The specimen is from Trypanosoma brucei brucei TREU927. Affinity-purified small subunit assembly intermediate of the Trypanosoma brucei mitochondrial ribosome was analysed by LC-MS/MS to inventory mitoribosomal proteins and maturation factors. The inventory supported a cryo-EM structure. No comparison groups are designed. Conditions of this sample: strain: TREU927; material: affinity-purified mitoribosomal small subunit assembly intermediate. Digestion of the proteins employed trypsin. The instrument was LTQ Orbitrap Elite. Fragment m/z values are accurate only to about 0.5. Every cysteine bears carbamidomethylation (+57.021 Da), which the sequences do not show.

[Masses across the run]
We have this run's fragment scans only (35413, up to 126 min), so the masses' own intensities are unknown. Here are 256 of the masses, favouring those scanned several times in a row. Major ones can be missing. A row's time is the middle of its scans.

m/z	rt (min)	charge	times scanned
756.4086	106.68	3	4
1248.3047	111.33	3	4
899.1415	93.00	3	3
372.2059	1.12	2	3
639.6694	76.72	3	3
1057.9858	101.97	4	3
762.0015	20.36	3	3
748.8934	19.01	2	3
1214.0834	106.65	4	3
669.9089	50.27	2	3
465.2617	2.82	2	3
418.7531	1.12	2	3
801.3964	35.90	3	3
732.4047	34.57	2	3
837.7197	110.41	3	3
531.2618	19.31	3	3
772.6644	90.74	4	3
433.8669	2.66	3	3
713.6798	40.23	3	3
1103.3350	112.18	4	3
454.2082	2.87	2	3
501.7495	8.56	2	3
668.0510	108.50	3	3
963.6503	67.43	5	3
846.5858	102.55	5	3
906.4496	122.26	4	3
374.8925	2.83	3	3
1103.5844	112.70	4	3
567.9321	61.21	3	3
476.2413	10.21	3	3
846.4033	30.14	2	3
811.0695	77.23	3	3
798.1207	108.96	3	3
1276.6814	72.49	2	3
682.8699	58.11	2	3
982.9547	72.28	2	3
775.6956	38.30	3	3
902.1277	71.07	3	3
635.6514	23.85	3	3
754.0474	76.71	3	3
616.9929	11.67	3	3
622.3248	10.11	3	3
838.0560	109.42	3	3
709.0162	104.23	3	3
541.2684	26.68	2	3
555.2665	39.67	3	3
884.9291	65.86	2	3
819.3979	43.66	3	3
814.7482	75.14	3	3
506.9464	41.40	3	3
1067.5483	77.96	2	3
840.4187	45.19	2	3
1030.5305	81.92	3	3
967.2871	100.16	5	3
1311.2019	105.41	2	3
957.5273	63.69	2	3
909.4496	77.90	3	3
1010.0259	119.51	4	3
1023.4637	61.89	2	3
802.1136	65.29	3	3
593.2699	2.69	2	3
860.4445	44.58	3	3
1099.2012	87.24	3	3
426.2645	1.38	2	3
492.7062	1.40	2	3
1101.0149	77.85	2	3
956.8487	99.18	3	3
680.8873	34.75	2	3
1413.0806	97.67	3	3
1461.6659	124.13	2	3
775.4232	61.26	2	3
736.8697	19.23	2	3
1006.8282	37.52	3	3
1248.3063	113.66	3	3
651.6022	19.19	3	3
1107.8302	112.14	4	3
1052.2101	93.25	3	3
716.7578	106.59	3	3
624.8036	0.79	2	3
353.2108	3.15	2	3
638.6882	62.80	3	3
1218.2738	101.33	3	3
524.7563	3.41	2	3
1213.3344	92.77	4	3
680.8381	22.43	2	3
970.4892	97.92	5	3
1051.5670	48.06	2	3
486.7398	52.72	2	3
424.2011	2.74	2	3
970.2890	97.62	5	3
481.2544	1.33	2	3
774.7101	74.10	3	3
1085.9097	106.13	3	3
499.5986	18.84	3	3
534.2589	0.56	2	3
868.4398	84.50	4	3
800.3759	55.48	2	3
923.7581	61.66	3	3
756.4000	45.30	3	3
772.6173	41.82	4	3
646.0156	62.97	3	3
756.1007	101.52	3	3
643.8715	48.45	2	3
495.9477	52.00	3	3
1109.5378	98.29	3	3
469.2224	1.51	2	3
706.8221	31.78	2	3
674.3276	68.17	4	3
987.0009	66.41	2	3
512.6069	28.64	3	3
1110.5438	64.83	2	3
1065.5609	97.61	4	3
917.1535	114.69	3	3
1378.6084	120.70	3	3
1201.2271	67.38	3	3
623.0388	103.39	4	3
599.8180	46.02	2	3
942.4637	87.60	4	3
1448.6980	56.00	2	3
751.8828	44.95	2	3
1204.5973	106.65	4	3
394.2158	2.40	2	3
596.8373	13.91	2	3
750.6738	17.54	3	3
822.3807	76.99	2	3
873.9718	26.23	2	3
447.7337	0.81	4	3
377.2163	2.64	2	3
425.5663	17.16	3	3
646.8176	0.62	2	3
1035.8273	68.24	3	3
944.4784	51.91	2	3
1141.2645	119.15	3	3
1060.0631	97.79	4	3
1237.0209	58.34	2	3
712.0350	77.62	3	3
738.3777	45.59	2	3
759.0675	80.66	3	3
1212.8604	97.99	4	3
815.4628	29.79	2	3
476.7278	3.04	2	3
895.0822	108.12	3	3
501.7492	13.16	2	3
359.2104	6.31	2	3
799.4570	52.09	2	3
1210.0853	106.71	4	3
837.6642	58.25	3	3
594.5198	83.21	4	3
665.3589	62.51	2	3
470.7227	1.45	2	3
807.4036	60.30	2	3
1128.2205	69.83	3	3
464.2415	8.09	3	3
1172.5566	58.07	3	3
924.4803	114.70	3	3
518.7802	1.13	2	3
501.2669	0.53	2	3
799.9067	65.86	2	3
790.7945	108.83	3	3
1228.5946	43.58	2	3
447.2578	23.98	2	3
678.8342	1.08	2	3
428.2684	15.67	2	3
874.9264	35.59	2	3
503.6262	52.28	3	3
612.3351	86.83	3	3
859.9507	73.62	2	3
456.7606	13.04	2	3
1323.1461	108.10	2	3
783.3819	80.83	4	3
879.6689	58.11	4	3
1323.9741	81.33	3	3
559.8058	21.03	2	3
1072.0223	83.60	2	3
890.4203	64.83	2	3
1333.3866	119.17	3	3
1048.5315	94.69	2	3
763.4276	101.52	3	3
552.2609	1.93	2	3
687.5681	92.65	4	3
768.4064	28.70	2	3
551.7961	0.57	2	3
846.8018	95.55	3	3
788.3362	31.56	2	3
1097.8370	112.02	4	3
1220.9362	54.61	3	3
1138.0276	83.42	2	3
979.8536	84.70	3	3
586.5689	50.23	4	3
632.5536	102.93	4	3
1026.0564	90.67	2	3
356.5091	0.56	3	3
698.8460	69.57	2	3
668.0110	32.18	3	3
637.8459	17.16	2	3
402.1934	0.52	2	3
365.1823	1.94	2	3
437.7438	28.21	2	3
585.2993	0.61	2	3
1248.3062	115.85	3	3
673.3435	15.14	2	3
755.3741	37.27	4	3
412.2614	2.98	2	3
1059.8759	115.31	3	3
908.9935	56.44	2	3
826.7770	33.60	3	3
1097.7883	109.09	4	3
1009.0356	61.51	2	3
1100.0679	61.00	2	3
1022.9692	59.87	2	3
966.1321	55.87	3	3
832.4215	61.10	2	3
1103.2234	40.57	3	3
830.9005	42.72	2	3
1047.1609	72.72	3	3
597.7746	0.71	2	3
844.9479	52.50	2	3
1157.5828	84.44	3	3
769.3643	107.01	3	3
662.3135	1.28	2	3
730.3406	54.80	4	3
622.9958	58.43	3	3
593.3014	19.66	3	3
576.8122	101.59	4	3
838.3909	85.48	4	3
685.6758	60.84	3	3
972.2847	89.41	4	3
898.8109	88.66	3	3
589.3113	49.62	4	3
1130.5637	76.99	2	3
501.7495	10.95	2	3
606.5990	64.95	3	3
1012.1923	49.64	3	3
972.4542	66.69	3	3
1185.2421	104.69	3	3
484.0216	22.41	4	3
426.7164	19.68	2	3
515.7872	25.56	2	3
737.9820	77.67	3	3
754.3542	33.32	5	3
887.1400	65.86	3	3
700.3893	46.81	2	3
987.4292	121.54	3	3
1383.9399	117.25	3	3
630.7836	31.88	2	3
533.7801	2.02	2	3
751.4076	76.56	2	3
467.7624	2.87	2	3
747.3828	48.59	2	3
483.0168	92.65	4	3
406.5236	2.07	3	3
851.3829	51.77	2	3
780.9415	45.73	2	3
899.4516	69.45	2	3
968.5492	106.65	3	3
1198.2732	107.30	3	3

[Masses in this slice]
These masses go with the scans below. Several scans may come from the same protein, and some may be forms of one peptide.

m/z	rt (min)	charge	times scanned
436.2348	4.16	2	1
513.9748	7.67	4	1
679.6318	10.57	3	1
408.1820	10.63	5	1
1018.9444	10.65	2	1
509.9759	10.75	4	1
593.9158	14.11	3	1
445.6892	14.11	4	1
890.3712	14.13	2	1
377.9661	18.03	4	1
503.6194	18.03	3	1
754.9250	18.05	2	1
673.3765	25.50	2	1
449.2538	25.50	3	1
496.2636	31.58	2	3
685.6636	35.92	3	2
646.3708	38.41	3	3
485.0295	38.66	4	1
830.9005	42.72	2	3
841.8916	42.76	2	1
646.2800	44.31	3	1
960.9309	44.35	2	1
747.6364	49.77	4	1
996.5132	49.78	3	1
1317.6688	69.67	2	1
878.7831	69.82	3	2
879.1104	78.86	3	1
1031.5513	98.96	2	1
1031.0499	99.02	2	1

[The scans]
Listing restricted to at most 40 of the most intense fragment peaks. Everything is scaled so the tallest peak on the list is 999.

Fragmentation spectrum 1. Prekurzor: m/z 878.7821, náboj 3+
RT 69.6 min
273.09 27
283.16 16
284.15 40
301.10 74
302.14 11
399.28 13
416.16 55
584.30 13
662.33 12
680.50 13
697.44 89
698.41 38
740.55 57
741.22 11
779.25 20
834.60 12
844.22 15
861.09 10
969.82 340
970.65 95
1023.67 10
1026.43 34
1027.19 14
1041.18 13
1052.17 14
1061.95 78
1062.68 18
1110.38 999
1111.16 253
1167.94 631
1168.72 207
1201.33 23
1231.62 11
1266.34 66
Fragment annotation: 969.82 (y17++); 1026.43 (y18++); 1061.95 (y19++); 1110.38 (y20++); 1167.94 (y21++); 301.10 (b2); 416.16 (b3); 697.44 (b6); 284.15 (b2-NH3); 273.09 (a2); 698.41 (b6 isotope)
Potential peptides: {"NWDPAIPLFLDDVDEQGRPAPLR": "very likely"}

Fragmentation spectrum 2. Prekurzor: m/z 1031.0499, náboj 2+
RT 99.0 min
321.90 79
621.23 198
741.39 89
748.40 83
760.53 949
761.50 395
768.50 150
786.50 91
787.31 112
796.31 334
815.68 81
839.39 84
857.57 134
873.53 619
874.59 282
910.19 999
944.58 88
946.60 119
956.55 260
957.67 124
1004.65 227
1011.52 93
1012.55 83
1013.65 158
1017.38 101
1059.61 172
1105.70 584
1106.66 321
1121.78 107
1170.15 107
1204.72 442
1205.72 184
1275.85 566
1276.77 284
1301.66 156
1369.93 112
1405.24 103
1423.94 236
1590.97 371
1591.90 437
Fragment annotation: 760.53 (y6); 873.53 (y7); 1004.65 (y8); 1105.70 (y9); 1204.72 (y10); 1275.85 (y11); 1590.97 (y14); 796.31 (y14++); 910.19 (y16++); 786.50 (b7); 857.57 (b8); 956.55 (b9); 1301.66 (b12); 768.50 (b7-H2O); 839.39 (b8-H2O); 761.50 (y6 isotope); 874.59 (y7 isotope); 957.67 (b9 isotope); 1106.66 (y9 isotope); 1205.72 (y10 isotope); 1276.77 (y11 isotope); 1591.90 (y14 isotope)
Potential peptides: {"ELPMPAFAVTMLPFEVLR": "very likely"}

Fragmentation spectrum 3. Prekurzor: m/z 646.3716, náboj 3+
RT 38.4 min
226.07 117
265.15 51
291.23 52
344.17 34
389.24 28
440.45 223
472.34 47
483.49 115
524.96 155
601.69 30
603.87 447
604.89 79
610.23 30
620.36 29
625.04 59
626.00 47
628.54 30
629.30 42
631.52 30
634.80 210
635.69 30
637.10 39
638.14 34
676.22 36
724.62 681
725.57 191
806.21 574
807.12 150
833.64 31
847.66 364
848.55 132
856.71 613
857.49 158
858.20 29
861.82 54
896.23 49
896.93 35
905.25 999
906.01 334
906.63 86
Fragment annotation: 610.23 (y5); 440.45 (y7++); 676.22 (y12++); 724.62 (y13++); 483.49 (y13+++); 806.21 (y14++); 856.71 (y15++); 905.25 (y16++); 603.87 (y16+++); 226.07 (b2); 833.64 (b15++); 847.66 (y15-H2O++); 472.34 (b4-H2O)
Potential peptides: {"KPTYPAALSELRLPQPR": "near certain"}

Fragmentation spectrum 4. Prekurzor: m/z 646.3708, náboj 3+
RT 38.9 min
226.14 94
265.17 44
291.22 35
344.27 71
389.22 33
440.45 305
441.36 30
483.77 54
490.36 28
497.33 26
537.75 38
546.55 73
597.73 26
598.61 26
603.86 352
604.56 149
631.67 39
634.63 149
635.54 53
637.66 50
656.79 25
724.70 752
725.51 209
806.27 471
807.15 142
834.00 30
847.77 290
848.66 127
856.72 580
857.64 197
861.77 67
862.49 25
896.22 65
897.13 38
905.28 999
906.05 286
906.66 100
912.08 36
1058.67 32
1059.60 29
Same precursor as scan 3. Recurring here: scan 3's b2, y7++, y13++, y14++, y15++, y16++ and y16+++.
Fragment annotation: 497.33 (y4); 440.45 (y7++); 604.56 (y10++); 724.70 (y13++); 806.27 (y14++); 537.75 (y14+++); 856.72 (y15++); 905.28 (y16++); 603.86 (y16+++); 226.14 (b2); 490.36 (b4); 1058.67 (b10); 862.49 (y7-NH3); 847.77 (y15-H2O++ or y15-NH3++)
Potential peptides: {"KPTYPAALSELRLPQPR": "very likely"}

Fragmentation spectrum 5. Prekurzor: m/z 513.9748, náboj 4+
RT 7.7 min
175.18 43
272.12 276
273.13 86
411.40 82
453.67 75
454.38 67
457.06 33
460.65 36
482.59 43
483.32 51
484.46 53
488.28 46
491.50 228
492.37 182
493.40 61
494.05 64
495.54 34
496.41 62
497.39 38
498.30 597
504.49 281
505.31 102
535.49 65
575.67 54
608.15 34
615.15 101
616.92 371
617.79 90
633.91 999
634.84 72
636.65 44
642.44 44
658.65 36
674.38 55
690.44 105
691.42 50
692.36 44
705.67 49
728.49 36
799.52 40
Fragment annotation: 453.67 (y9++); 535.49 (y10++); 616.92 (y11++); 690.44 (y12++); 488.28 (b4); 674.38 (b5); 411.40 (b6++); 633.91 (b9-H2O++)
Potential peptides: {"TRTEWM(ox)YYHGHGGCPGK": "near certain"}

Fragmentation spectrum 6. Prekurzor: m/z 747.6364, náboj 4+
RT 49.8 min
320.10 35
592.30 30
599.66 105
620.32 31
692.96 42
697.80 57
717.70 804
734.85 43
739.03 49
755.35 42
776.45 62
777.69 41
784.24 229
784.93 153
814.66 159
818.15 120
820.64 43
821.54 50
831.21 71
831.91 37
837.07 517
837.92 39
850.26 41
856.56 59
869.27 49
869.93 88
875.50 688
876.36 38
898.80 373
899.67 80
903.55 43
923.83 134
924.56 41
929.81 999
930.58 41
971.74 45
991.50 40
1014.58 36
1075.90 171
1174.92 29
Fragment annotation: 856.56 (y8); 814.66 (y15++); 850.26 (y16++); 898.80 (y17++); 599.66 (y17+++); 991.50 (y18++); 1075.90 (y20++); 717.70 (y20+++); 784.24 (y22+++); 818.15 (y23+++); 837.07 (y24+++); 875.50 (y25+++); 929.81 (y26+++); 620.32 (b6-H2O); 923.83 (y26-H2O+++ or y26-NH3+++)
Potential peptides: {"SNYDGTSLPAWPAPGKKPTYPAALSELR": "very likely"}

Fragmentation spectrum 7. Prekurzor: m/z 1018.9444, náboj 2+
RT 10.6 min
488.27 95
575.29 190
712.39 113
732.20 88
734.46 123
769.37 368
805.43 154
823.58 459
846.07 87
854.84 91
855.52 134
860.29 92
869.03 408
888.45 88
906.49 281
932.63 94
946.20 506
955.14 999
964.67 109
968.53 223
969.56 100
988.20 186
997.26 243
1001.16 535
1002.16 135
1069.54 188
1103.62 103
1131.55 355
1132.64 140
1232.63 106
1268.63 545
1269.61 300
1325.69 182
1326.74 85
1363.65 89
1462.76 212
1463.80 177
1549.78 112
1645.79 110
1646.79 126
Fragment annotation: 575.29 (y6); 712.39 (y7); 769.37 (y8); 906.49 (y9); 1069.54 (y10); 1232.63 (y11); 1363.65 (y12); 1549.78 (y13); 488.27 (b4); 805.43 (b6); 968.53 (b7); 1131.55 (b8); 1268.63 (b9); 1325.69 (b10); 1462.76 (b11); 869.03 (b14++); 946.20 (b16++); 888.45 (y9-H2O); 969.56 (b7 isotope); 1132.64 (b8 isotope); 1269.61 (b9 isotope); 1326.74 (b10 isotope); 1463.80 (b11 isotope)
Potential peptides: {"TRTEWMYYHGHGGCPGK": "near certain"}

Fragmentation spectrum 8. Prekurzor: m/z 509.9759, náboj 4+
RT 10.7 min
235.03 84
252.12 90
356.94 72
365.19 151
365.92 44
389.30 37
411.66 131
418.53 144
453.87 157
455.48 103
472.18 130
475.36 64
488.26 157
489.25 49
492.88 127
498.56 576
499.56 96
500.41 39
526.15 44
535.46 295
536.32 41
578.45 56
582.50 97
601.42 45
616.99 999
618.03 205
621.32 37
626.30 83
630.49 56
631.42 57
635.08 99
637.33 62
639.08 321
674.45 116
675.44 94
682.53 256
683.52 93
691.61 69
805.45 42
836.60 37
Against scan 5, this peptide measures about 16.00 Da lighter. The peaks in common include scan 5's b4, b5, y9++, y10++ and y11++. Moved by the same mass, divided by the ion's charge: that scan's y12++ to 682.53.
Fragment annotation: 453.87 (y9++); 535.46 (y10++); 616.99 (y11++); 411.66 (y11+++); 682.53 (y12++); 455.48 (y12+++); 488.26 (b4); 674.45 (b5); 805.45 (b6); 635.08 (b9++); 489.25 (b4 isotope)
Potential peptides: {"TRTEWMYYHGHGGCPGK": "near certain"}

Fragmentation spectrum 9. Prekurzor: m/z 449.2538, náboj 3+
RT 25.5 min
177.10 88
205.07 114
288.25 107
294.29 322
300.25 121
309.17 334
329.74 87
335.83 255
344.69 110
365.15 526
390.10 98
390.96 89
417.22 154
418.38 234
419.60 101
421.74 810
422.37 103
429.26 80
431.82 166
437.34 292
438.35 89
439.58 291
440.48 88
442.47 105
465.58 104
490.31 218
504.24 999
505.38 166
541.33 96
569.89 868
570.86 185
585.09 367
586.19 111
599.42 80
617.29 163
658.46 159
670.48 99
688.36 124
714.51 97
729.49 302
Fragment annotation: 288.25 (y2); 417.22 (y3); 504.24 (y4); 617.29 (y5); 688.36 (y6); 344.69 (y6++); 490.31 (b4); 294.29 (b5++); 658.46 (b6); 329.74 (b6++); 729.49 (b7); 365.15 (b7++); 421.74 (b8++); 465.58 (b9++); 309.17 (b3-H2O or y5++); 505.38 (y4 isotope)
Potential peptides: {"KPTYPAALSELR": "near certain"}

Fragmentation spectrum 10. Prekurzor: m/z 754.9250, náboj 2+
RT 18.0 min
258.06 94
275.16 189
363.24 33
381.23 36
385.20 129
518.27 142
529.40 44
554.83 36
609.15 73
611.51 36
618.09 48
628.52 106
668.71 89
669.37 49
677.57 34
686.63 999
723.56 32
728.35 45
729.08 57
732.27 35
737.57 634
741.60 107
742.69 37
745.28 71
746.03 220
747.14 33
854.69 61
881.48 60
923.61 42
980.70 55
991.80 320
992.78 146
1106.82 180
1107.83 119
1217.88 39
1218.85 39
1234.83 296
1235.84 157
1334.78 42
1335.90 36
Fragment annotation: 529.40 (y4); 628.52 (y5); 741.60 (y6); 854.69 (y7); 991.80 (y8); 1106.82 (y9); 1234.83 (y10); 618.09 (y10++); 686.63 (y11++); 275.16 (b2); 518.27 (b4); 881.48 (b7); 980.70 (b8); 1334.78 (b11); 611.51 (y5-NH3); 723.56 (y6-H2O); 1217.88 (y10-NH3); 609.15 (y10-H2O++); 677.57 (y11-H2O++); 385.20 (b3-H2O); 746.03 (precursor-H2O++); 742.69 (y6 isotope); 992.78 (y8 isotope); 1107.83 (y9 isotope); 1235.84 (y10 isotope); 1335.90 (b11 isotope)
Potential peptides: {"HHQDHLLVQLIR": "near certain"}

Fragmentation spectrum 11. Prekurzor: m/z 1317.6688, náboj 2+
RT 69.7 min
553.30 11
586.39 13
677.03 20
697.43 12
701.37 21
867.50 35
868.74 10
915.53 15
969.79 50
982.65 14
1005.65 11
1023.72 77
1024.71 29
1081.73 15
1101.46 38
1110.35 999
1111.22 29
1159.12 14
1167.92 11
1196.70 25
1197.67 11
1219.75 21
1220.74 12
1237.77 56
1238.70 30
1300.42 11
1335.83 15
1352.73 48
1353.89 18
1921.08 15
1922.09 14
Same neutral mass as scan 1, at another charge and at about the same time. Shared peaks include that scan's b6, y17++ and y20++.
Fragment annotation: 1023.72 (y9); 1237.77 (y11); 1352.73 (y12); 677.03 (y12++); 969.79 (y17++); 1110.35 (y20++); 697.43 (b6); 1219.75 (y11-H2O); 1024.71 (y9 isotope); 1238.70 (y11 isotope); 1353.89 (y12 isotope)
Potential peptides: {"NWDPAIPLFLDDVDEQGRPAPLR": "very likely"}

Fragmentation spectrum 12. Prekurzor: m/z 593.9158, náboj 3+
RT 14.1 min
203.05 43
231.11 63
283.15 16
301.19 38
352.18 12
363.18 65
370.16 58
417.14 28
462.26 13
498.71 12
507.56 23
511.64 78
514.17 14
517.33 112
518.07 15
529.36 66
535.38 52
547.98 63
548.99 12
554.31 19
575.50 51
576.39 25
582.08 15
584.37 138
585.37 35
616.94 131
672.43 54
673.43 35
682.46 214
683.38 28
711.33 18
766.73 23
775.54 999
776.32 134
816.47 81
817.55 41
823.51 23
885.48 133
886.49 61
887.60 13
Compared with scan 8, this peptide measures about 257.15 Da lighter. The peaks in common include scan 8's y10++, y11++ and y12++. Shifted by that mass: that scan's b4 to 231.11 (b2 here), b5 to 417.14 (b3 here).
Fragment annotation: 301.19 (y3); 535.38 (y10++); 616.94 (y11++); 682.46 (y12++); 775.54 (y13++); 517.33 (y13+++); 231.11 (b2); 417.14 (b3); 711.33 (b5); 203.05 (a2)
Potential peptides: {"TEWMYYHGHGGCPGK": "near certain"}

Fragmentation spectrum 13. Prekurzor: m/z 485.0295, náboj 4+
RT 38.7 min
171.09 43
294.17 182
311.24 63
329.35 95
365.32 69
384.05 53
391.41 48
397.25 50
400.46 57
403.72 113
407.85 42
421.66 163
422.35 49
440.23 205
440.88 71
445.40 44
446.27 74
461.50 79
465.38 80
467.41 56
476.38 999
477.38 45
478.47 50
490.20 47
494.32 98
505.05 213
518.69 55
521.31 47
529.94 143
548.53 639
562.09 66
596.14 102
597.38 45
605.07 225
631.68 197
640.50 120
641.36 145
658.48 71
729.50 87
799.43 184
Compared with scan 9, the neutral mass is about 591.35 Da heavier. Recurring here: that scan's b4, b5++, b6, b7, b7++, b8++ and b9++. Moved by the same mass, divided by the ion's charge: that scan's y6++ to 640.50 (y11++ here).
Fragment annotation: 440.23 (y7++); 505.05 (y8++); 548.53 (y9++); 605.07 (y10++); 403.72 (y10+++); 640.50 (y11++); 490.20 (b4); 294.17 (b5++); 658.48 (b6); 729.50 (b7); 365.32 (b7++); 421.66 (b8++); 465.38 (b9++); 529.94 (b10++); 596.14 (y10-H2O++); 641.36 (b6-NH3)
Potential peptides: {"KPTYPAALSELRLPQPR": "near certain"}

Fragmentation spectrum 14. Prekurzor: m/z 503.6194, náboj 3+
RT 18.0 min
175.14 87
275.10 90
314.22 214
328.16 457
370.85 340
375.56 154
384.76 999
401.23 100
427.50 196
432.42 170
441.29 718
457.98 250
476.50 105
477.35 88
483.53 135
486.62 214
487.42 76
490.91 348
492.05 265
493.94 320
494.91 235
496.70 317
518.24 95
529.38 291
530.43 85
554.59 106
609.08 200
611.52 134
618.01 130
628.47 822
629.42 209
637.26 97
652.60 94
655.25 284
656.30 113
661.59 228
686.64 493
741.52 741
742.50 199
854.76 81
The same neutral mass as scan 10, at another charge and at about the same time. Recurring here: scan 10's b2, b4, y4, y5, y6, y7, y10++ and y11++.
Fragment annotation: 175.14 (y1); 401.23 (y3); 529.38 (y4); 628.47 (y5); 741.52 (y6); 854.76 (y7); 496.70 (y8++); 618.01 (y10++); 686.64 (y11++); 275.10 (b2); 518.24 (b4); 655.25 (b5); 328.16 (b5++); 384.76 (b6++); 441.29 (b7++); 490.91 (b8++); 611.52 (b10++); 609.08 (y10-H2O++); 637.26 (b5-H2O); 432.42 (b7-H2O++); 530.43 (y4 isotope); 629.42 (y5 isotope); 656.30 (b5 isotope); 742.50 (y6 isotope)
Potential peptides: {"HHQDHLLVQLIR": "near certain"}

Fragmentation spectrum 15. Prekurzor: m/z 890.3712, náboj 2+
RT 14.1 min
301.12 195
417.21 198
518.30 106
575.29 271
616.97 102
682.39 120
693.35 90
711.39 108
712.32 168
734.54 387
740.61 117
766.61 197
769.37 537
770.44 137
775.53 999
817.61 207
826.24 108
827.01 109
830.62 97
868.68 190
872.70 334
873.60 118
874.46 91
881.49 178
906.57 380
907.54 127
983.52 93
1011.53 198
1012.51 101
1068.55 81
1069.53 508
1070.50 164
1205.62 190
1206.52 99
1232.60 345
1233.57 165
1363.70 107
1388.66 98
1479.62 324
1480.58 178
Same neutral mass as scan 12, at another charge and at about the same time. Recurring here: that scan's b3, b5, y3, y11++, y12++ and y13++.
Fragment annotation: 301.12 (y3); 518.30 (y5); 575.29 (y6); 712.32 (y7); 769.37 (y8); 906.57 (y9); 1069.53 (y10); 1232.60 (y11); 616.97 (y11++); 1363.70 (y12); 682.39 (y12++); 775.53 (y13++); 417.21 (b3); 711.39 (b5); 1011.53 (b7); 1068.55 (b8); 1205.62 (b9); 1479.62 (b12); 740.61 (b12++); 817.61 (b14++); 693.35 (b5-H2O); 983.52 (a7); 881.49 (precursor-H2O++); 770.44 (y8 isotope); 907.54 (y9 isotope); 1012.51 (b7 isotope); 1070.50 (y10 isotope); 1206.52 (b9 isotope); 1233.57 (y11 isotope); 1480.58 (b12 isotope)
Potential peptides: {"TEWMYYHGHGGCPGK": "near certain"}

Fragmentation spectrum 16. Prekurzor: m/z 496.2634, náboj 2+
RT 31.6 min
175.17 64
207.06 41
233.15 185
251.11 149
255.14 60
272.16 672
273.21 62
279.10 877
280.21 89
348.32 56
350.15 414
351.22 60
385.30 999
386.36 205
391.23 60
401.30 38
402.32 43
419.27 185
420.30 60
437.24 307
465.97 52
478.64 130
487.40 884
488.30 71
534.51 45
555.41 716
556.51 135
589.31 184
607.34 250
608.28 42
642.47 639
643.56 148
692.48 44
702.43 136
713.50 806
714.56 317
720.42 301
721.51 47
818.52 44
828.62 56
Fragment annotation: 175.17 (y1); 272.16 (y2); 385.30 (y3); 555.41 (y5); 642.47 (y6); 713.50 (y7); 828.62 (y8); 279.10 (b2); 350.15 (b3); 437.24 (b4); 607.34 (b6); 720.42 (b7); 255.14 (y2-NH3); 348.32 (y7-H2O++); 419.27 (b4-H2O); 589.31 (b6-H2O); 702.43 (b7-H2O); 251.11 (a2); 692.48 (a7); 487.40 (precursor-H2O++); 351.22 (b3 isotope); 386.36 (y3 isotope); 420.30 (b4-H2O isotope); 556.51 (y5 isotope); 608.28 (b6 isotope); 643.56 (y6 isotope); 714.56 (y7 isotope); 721.51 (b7 isotope)
Potential peptides: {"YDASGLLPR": "near certain"}

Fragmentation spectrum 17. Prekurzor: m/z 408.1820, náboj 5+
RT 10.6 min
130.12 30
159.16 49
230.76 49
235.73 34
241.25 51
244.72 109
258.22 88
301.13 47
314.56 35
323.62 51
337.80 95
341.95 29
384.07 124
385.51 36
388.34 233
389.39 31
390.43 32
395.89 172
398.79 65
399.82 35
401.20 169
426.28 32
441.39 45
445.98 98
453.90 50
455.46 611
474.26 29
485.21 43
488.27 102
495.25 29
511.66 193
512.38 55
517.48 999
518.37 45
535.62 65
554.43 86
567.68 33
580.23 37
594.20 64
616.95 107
Same neutral mass as scan 8, at another charge and at about the same time. Recurring here: scan 8's b4, y9++, y11++ and y12+++.
Fragment annotation: 301.13 (y3); 453.90 (y9++); 616.95 (y11++); 455.46 (y12+++); 517.48 (y13+++); 258.22 (b2); 488.27 (b4); 244.72 (b4++); 337.80 (b5++); 159.16 (imm W)
Potential peptides: {"TRTEWMYYHGHGGCPGK": "near certain"}

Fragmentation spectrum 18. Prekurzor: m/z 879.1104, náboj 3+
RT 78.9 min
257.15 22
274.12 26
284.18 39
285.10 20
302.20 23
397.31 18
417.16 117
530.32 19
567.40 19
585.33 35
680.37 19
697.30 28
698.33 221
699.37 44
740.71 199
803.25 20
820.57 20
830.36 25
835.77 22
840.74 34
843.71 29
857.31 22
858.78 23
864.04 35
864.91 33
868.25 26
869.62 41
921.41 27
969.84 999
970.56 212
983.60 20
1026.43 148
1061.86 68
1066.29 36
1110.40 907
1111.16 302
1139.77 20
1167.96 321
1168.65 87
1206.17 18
Against scan 1, the neutral mass is about 0.98 Da heavier. Shared peaks include scan 1's y17++, y18++, y19++, y20++ and y21++.
Fragment annotation: 969.84 (y17++); 1026.43 (y18++); 1061.86 (y19++); 1110.40 (y20++); 1167.96 (y21++); 302.20 (b2); 417.16 (b3); 585.33 (b5); 698.33 (b6); 1168.65 (b10); 284.18 (b2-H2O); 274.12 (a2); 740.71 (y20+++ or b13-H2O++); 699.37 (b6 isotope)
Potential peptides: {"N(deam)WDPAIPLFLDDVDEQGRPAPLR": "likely"}

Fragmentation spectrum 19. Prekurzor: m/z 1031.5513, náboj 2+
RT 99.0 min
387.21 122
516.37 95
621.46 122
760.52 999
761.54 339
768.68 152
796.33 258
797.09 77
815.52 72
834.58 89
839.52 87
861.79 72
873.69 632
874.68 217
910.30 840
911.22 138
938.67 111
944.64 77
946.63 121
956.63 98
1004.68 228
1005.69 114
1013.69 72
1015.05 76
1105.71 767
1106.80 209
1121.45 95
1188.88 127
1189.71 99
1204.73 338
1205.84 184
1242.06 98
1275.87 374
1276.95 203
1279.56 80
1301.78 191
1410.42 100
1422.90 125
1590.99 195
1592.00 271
Fragment annotation: 516.37 (y4); 760.52 (y6); 873.69 (y7); 1004.68 (y8); 1105.71 (y9); 1204.73 (y10); 1275.87 (y11); 1422.90 (y12); 1590.99 (y14); 796.33 (y14++); 861.79 (y15++); 910.30 (y16++); 956.63 (b9); 1301.78 (b12); 621.46 (b6-H2O); 839.52 (b8-H2O); 938.67 (b9-H2O); 761.54 (y6 isotope); 874.68 (y7 isotope); 1005.69 (y8 isotope); 1106.80 (y9 isotope); 1205.84 (y10 isotope); 1276.95 (y11 isotope)
Potential peptides: {"ELPMPAFAVTMLPFEVLR at M+1": "near certain"}

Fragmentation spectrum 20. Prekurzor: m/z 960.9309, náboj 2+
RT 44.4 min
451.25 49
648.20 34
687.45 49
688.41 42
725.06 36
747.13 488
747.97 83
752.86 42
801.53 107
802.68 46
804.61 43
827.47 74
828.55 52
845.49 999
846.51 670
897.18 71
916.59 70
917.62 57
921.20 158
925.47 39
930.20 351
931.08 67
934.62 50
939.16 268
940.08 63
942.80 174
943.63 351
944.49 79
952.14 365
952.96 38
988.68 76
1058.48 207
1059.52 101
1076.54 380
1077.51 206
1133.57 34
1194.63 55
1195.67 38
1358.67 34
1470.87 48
Fragment annotation: 687.45 (y7); 845.49 (y9); 1194.63 (y12); 1470.87 (y14); 451.25 (b4); 1076.54 (b9); 1133.57 (b10); 827.47 (y9-H2O); 1058.48 (b9-H2O); 952.14 (precursor-H2O++); 846.51 (y9 isotope); 1059.52 (b9-H2O isotope); 1077.51 (b9 isotope); 1195.67 (y12 isotope)
Potential peptides: {"EIADFEYADGTPASISGR plus a sodium ion in place of a proton (+21.982 Da), site not determined": "toss-up"}

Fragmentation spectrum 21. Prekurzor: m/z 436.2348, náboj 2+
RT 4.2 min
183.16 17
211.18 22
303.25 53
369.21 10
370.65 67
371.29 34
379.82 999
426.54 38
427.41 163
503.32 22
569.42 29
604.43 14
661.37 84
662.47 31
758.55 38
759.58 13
Fragment annotation: 303.25 (y2); 503.32 (y4); 661.37 (y6); 758.55 (y7); 379.82 (y7++); 211.18 (b2); 369.21 (b4); 569.42 (b6); 370.65 (y7-H2O++); 183.16 (a2); 427.41 (precursor-H2O++); 662.47 (y6 isotope); 759.58 (y7 isotope)
Potential peptides: {"IPGTAEQR": "near certain"}

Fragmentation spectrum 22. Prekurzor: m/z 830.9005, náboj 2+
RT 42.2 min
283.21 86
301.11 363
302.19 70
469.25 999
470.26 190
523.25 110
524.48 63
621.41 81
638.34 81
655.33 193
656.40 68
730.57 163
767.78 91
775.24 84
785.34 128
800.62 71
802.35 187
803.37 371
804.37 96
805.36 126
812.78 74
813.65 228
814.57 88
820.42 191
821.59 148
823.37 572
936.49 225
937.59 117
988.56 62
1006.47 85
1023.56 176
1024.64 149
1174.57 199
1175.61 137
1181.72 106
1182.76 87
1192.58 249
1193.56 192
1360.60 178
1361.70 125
Fragment annotation: 301.11 (y3); 469.25 (y5); 655.33 (y6); 823.37 (y8); 936.49 (y9); 1023.56 (y10); 1181.72 (y12); 730.57 (y14++); 1006.47 (b10); 1192.58 (b11); 1360.60 (b13); 283.21 (y3-H2O); 805.36 (y8-H2O); 988.56 (b10-H2O); 1174.57 (b11-H2O); 638.34 (y6-NH3 or b6); 470.26 (y5 isotope); 656.40 (y6 isotope); 937.59 (y9 isotope); 1175.61 (b11-H2O isotope); 1182.76 (y12 isotope); 1193.56 (b11 isotope); 1361.70 (b13 isotope)
Potential peptides: {"SNYDGTSLPAWPAPGK": "near certain"}

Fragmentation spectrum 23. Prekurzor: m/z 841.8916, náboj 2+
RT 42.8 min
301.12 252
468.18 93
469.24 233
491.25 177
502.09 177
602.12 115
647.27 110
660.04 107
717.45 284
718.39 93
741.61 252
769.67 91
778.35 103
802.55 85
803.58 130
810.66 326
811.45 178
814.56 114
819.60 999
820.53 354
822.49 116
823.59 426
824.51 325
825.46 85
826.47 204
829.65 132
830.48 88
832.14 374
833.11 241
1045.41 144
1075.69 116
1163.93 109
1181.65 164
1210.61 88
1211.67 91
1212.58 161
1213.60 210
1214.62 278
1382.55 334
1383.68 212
Fragment annotation: 301.12 (y3); 469.24 (y5); 823.59 (y8); 1181.65 (y12); 741.61 (y14++); 502.09 (b4); 1214.62 (b11); 1382.55 (b13); 660.04 (y13++ or b6); 1383.68 (b13 isotope)
Potential peptides: {"SNYDGTSLPAWPAPGK with a sodium ion in place of a proton (+21.982 Da) (unlocalised)": "toss-up"}

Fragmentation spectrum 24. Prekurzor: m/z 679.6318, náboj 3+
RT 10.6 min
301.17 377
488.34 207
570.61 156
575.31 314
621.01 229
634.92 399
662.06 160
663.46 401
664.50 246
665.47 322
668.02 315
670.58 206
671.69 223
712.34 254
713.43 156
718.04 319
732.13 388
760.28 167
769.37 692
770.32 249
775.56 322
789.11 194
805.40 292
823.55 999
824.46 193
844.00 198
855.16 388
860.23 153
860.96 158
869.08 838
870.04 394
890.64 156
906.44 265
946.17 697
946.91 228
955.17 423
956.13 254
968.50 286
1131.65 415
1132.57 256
Same neutral mass as scan 7, in a different charge state and at about the same time. The peaks in common include scan 7's b6, b8, b14++, b16++, y6, y7, y8 and y9.
Fragment annotation: 301.17 (y3); 575.31 (y6); 712.34 (y7); 769.37 (y8); 906.44 (y9); 775.56 (y13++); 890.64 (y15++); 488.34 (b4); 805.40 (b6); 1131.65 (b8); 634.92 (b9++); 663.46 (b10++); 732.13 (b11++); 760.28 (b12++); 789.11 (b13++); 869.08 (b14++); 946.17 (b16++); 968.50 (b7 or y16++); 770.32 (y8 isotope); 1132.57 (b8 isotope)
Potential peptides: {"TRTEWMYYHGHGGCPGK": "near certain"}

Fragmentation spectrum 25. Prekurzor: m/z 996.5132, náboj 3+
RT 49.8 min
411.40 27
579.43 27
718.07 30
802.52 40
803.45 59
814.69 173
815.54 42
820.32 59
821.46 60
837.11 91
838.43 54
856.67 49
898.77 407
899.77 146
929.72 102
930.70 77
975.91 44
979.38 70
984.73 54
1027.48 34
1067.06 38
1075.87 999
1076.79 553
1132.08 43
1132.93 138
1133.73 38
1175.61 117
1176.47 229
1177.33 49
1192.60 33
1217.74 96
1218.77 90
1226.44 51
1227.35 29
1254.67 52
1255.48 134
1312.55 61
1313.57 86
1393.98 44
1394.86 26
Same neutral mass as scan 6, in a different charge state and at about the same time. Recurring here: scan 6's y8, y15++, y17++, y20++, y24+++ and y26+++.
Fragment annotation: 856.67 (y8); 1217.74 (y11); 814.69 (y15++); 898.77 (y17++); 1075.87 (y20++); 1132.08 (y21++); 1175.61 (y22++); 1226.44 (y23++); 1254.67 (y24++); 837.11 (y24+++); 1393.98 (y26++); 929.72 (y26+++); 1192.60 (b11); 820.32 (b8-H2O); 1218.77 (y11 isotope)
Potential peptides: {"SNYDGTSLPAWPAPGKKPTYPAALSELR": "near certain"}

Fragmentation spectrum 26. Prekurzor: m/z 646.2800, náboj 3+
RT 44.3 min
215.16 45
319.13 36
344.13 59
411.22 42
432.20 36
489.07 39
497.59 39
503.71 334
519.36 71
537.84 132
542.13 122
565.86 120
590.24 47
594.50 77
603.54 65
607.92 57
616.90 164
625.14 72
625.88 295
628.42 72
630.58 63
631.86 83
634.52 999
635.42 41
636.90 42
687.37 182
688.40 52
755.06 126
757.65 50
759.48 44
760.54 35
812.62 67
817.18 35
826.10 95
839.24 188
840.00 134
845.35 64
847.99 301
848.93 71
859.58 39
Fragment annotation: 319.13 (y3); 432.20 (y4); 519.36 (y5); 590.24 (y6); 687.37 (y7); 845.35 (y9); 755.06 (y14++); 812.62 (y15++); 847.99 (y16++); 625.88 (b11++); 411.22 (b4-H2O); 537.84 (b9-H2O++); 616.90 (b11-H2O++); 839.24 (y16-H2O++ or y16-NH3++); 688.40 (y7 isotope)
Potential peptides: {"EIADFEYADGTPASISGR plus a calcium ion in place of two protons (+37.947 Da), site not determined": "very likely"}

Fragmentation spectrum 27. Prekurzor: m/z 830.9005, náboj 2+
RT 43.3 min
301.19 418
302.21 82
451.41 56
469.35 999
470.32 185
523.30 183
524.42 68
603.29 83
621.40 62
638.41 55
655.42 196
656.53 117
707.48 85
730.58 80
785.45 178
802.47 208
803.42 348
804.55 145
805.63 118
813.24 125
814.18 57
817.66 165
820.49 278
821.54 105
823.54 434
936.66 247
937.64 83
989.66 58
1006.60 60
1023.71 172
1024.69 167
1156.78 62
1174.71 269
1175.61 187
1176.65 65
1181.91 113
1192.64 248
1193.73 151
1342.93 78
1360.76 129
The same precursor as scan 22. Recurring here: scan 22's y3, y5, y6, y8, y9, y10, y12 and y14++.
Fragment annotation: 301.19 (y3); 469.35 (y5); 655.42 (y6); 823.54 (y8); 936.66 (y9); 1023.71 (y10); 1181.91 (y12); 730.58 (y14++); 1192.64 (b11); 1360.76 (b13); 451.41 (y5-H2O); 621.40 (b6-NH3); 707.48 (b7-H2O); 820.49 (b8-H2O); 989.66 (b10-NH3); 1174.71 (b11-H2O); 470.32 (y5 isotope); 821.54 (b8-H2O isotope); 937.64 (y9 isotope); 1193.73 (b11 isotope)
Potential peptides: {"SNYDGTSLPAWPAPGK": "near certain"}

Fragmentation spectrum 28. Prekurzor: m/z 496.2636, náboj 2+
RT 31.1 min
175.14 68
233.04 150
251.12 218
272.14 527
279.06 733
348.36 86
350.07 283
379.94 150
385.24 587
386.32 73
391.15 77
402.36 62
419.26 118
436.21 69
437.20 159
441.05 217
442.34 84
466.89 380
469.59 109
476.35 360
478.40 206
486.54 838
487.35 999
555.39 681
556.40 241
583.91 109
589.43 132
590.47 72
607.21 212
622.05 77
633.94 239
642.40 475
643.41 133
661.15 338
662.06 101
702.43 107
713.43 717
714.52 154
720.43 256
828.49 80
Same precursor as scan 16. Shared peaks include scan 16's b7, y1, y2, y3, y5, y6, y7 and y8.
Fragment annotation: 175.14 (y1); 272.14 (y2); 385.24 (y3); 555.39 (y5); 642.40 (y6); 713.43 (y7); 828.49 (y8); 279.06 (b2); 350.07 (b3); 437.20 (b4); 607.21 (b6); 720.43 (b7); 348.36 (y7-H2O++); 702.43 (b7-H2O); 251.12 (a2); 487.35 (precursor-H2O++); 386.32 (y3 isotope); 556.40 (y5 isotope); 643.41 (y6 isotope); 714.52 (y7 isotope)
Potential peptides: {"YDASGLLPR": "near certain"}

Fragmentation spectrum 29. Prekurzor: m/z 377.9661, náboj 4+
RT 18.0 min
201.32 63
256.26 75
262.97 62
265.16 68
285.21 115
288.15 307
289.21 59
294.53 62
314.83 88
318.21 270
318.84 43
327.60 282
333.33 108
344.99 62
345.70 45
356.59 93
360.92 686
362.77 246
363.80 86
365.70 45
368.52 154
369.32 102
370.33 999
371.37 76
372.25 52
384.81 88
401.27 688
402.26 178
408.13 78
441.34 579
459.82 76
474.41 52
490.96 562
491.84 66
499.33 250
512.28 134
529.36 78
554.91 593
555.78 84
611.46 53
Same neutral mass as scan 14, at another charge and at about the same time. Recurring here: that scan's b6++, b7++, b8++, y3 and y4.
Fragment annotation: 288.15 (y2); 401.27 (y3); 529.36 (y4); 265.16 (y4++); 314.83 (y5++); 384.81 (b6++); 441.34 (b7++); 490.96 (b8++); 554.91 (b9++); 370.33 (b9+++); 512.28 (y4-NH3); 402.26 (y3 isotope)
Potential peptides: {"HHQDHLLVQLIR": "near certain"}

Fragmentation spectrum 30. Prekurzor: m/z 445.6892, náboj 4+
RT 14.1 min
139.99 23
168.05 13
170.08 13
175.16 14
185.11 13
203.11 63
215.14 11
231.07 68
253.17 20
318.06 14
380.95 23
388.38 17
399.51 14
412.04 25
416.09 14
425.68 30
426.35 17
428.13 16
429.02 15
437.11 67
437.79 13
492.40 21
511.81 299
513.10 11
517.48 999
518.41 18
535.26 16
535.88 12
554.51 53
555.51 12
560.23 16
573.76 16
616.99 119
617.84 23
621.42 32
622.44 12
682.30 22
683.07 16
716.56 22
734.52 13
Same neutral mass as scan 12, at another charge and at about the same time. The peaks in common include scan 12's b2, y11++, y12++ and y13+++.
Fragment annotation: 616.99 (y11++); 682.30 (y12++); 517.48 (y13+++); 231.07 (b2); 511.81 (y13-NH3+++); 203.11 (a2)
Potential peptides: {"TEWMYYHGHGGCPGK": "very likely"}

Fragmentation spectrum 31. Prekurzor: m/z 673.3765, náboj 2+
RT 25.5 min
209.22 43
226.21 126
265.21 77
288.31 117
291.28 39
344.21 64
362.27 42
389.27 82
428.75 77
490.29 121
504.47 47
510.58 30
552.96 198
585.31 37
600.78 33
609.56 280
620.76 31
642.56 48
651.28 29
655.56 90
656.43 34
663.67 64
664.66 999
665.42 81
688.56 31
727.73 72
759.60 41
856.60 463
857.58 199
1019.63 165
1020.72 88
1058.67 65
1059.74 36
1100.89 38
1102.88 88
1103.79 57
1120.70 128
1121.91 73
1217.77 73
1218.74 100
The same neutral mass as scan 9, in a different charge state and at about the same time. Shared peaks include scan 9's b4, y2, y4 and y6.
Fragment annotation: 288.31 (y2); 504.47 (y4); 688.56 (y6); 759.60 (y7); 856.60 (y8); 428.75 (y8++); 1019.63 (y9); 510.58 (y9++); 1120.70 (y10); 1217.77 (y11); 609.56 (y11++); 226.21 (b2); 490.29 (b4); 1058.67 (b10); 209.22 (b2-NH3); 664.66 (precursor-H2O++); 857.58 (y8 isotope); 1020.72 (y9 isotope); 1059.74 (b10 isotope)
Potential peptides: {"KPTYPAALSELR": "near certain"}

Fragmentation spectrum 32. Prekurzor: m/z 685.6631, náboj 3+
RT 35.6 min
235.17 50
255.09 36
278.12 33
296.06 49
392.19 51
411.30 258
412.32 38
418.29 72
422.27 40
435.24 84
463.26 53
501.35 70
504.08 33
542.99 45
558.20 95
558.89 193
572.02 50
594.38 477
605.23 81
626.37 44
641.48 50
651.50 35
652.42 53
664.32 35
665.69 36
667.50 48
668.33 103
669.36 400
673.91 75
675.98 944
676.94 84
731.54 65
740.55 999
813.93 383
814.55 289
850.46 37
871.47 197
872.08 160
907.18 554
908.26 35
Compared with scan 26, this peptide measures about 118.15 Da heavier. Moved by the same mass, divided by the ion's charge: that scan's y14++ to 813.93 (y15++ here), y15++ to 871.47 (y16++ here), y16++ to 907.18 (y17++ here).
Fragment annotation: 422.27 (y8++); 501.35 (y10++); 558.89 (y11++); 594.38 (y12++); 675.98 (y13++); 740.55 (y14++); 813.93 (y15++); 871.47 (y16++); 907.18 (y17++); 605.23 (y17+++); 411.30 (b4-H2O); 558.20 (b5-H2O); 850.46 (b7-H2O); 412.32 (b4-H2O isotope)
Potential peptides: {"EIADFEYADGTPASISGRR": "near certain"}

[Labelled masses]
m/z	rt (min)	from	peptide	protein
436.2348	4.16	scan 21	IPGTAEQR	Uncharacterized protein (Q385V2)
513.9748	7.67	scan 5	TRTEWM(ox)YYHGHGGCPGK	Uncharacterized protein (Q385V2)
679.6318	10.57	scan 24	TRTEWMYYHGHGGCPGK	Uncharacterized protein (Q385V2)
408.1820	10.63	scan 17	TRTEWMYYHGHGGCPGK	Uncharacterized protein (Q385V2)
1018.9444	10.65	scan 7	TRTEWMYYHGHGGCPGK	Uncharacterized protein (Q385V2)
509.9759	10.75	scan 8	TRTEWMYYHGHGGCPGK	Uncharacterized protein (Q385V2)
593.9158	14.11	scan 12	TEWMYYHGHGGCPGK	Uncharacterized protein (Q385V2)
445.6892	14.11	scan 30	TEWMYYHGHGGCPGK	Uncharacterized protein (Q385V2)
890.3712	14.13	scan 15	TEWMYYHGHGGCPGK	Uncharacterized protein (Q385V2)
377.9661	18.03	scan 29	HHQDHLLVQLIR	Uncharacterized protein (Q385V2)
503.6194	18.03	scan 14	HHQDHLLVQLIR	Uncharacterized protein (Q385V2)
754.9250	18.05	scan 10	HHQDHLLVQLIR	Uncharacterized protein (Q385V2)
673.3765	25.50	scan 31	KPTYPAALSELR	Uncharacterized protein (Q385V2)
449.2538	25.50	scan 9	KPTYPAALSELR	Uncharacterized protein (Q385V2)
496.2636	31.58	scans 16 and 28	YDASGLLPR	Uncharacterized protein (Q385V2)
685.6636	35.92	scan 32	EIADFEYADGTPASISGRR	Uncharacterized protein (Q385V2)
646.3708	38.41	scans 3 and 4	KPTYPAALSELRLPQPR	Uncharacterized protein (Q385V2)
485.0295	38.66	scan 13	KPTYPAALSELRLPQPR	Uncharacterized protein (Q385V2)
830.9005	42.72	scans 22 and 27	SNYDGTSLPAWPAPGK	Uncharacterized protein (Q385V2)
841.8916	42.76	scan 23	SNYDGTSLPAWPAPGK with a sodium ion in place of a proton (+21.982 Da); the site is not settled (only a guess)	Uncharacterized protein (Q385V2), if the peptide is right
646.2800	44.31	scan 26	EIADFEYADGTPASISGR plus a calcium ion in place of two protons (+37.947 Da), site not determined	Uncharacterized protein (Q385V2)
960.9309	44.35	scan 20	EIADFEYADGTPASISGR, carrying a sodium ion in place of a proton (+21.982 Da) at an undetermined site (only a guess)	Uncharacterized protein (Q385V2), if the peptide is right
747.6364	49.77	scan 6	SNYDGTSLPAWPAPGKKPTYPAALSELR	Uncharacterized protein (Q385V2)
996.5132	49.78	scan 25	SNYDGTSLPAWPAPGKKPTYPAALSELR	Uncharacterized protein (Q385V2)
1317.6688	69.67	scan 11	NWDPAIPLFLDDVDEQGRPAPLR	Uncharacterized protein (Q385V2)
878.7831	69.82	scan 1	NWDPAIPLFLDDVDEQGRPAPLR	Uncharacterized protein (Q385V2)
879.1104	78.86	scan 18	N(deam)WDPAIPLFLDDVDEQGRPAPLR (uncertain)	Uncharacterized protein (Q385V2), if the peptide is right
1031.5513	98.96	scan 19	ELPMPAFAVTMLPFEVLR at M+1	Uncharacterized protein (Q385V2)
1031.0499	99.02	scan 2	ELPMPAFAVTMLPFEVLR	Uncharacterized protein (Q385V2)

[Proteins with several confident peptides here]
- Scans 1, 2, 3, 4, 5, 6, 7, 8, 9, 10, 11, 12, 13, 14, 15, 16, 17, 19, 21, 22, 24, 25, 26, 27, 28, 29, 30, 31 and 32: 13 peptides of Uncharacterized protein (Tb11.02.2250, Q385V2). These scans cover residues 292-309, 1287-1319, 1323-1339, 1345-1363, 1368-1379 and 1387-1426 of its 1522 residues. Scans 18, 20 and 23 may belong here too.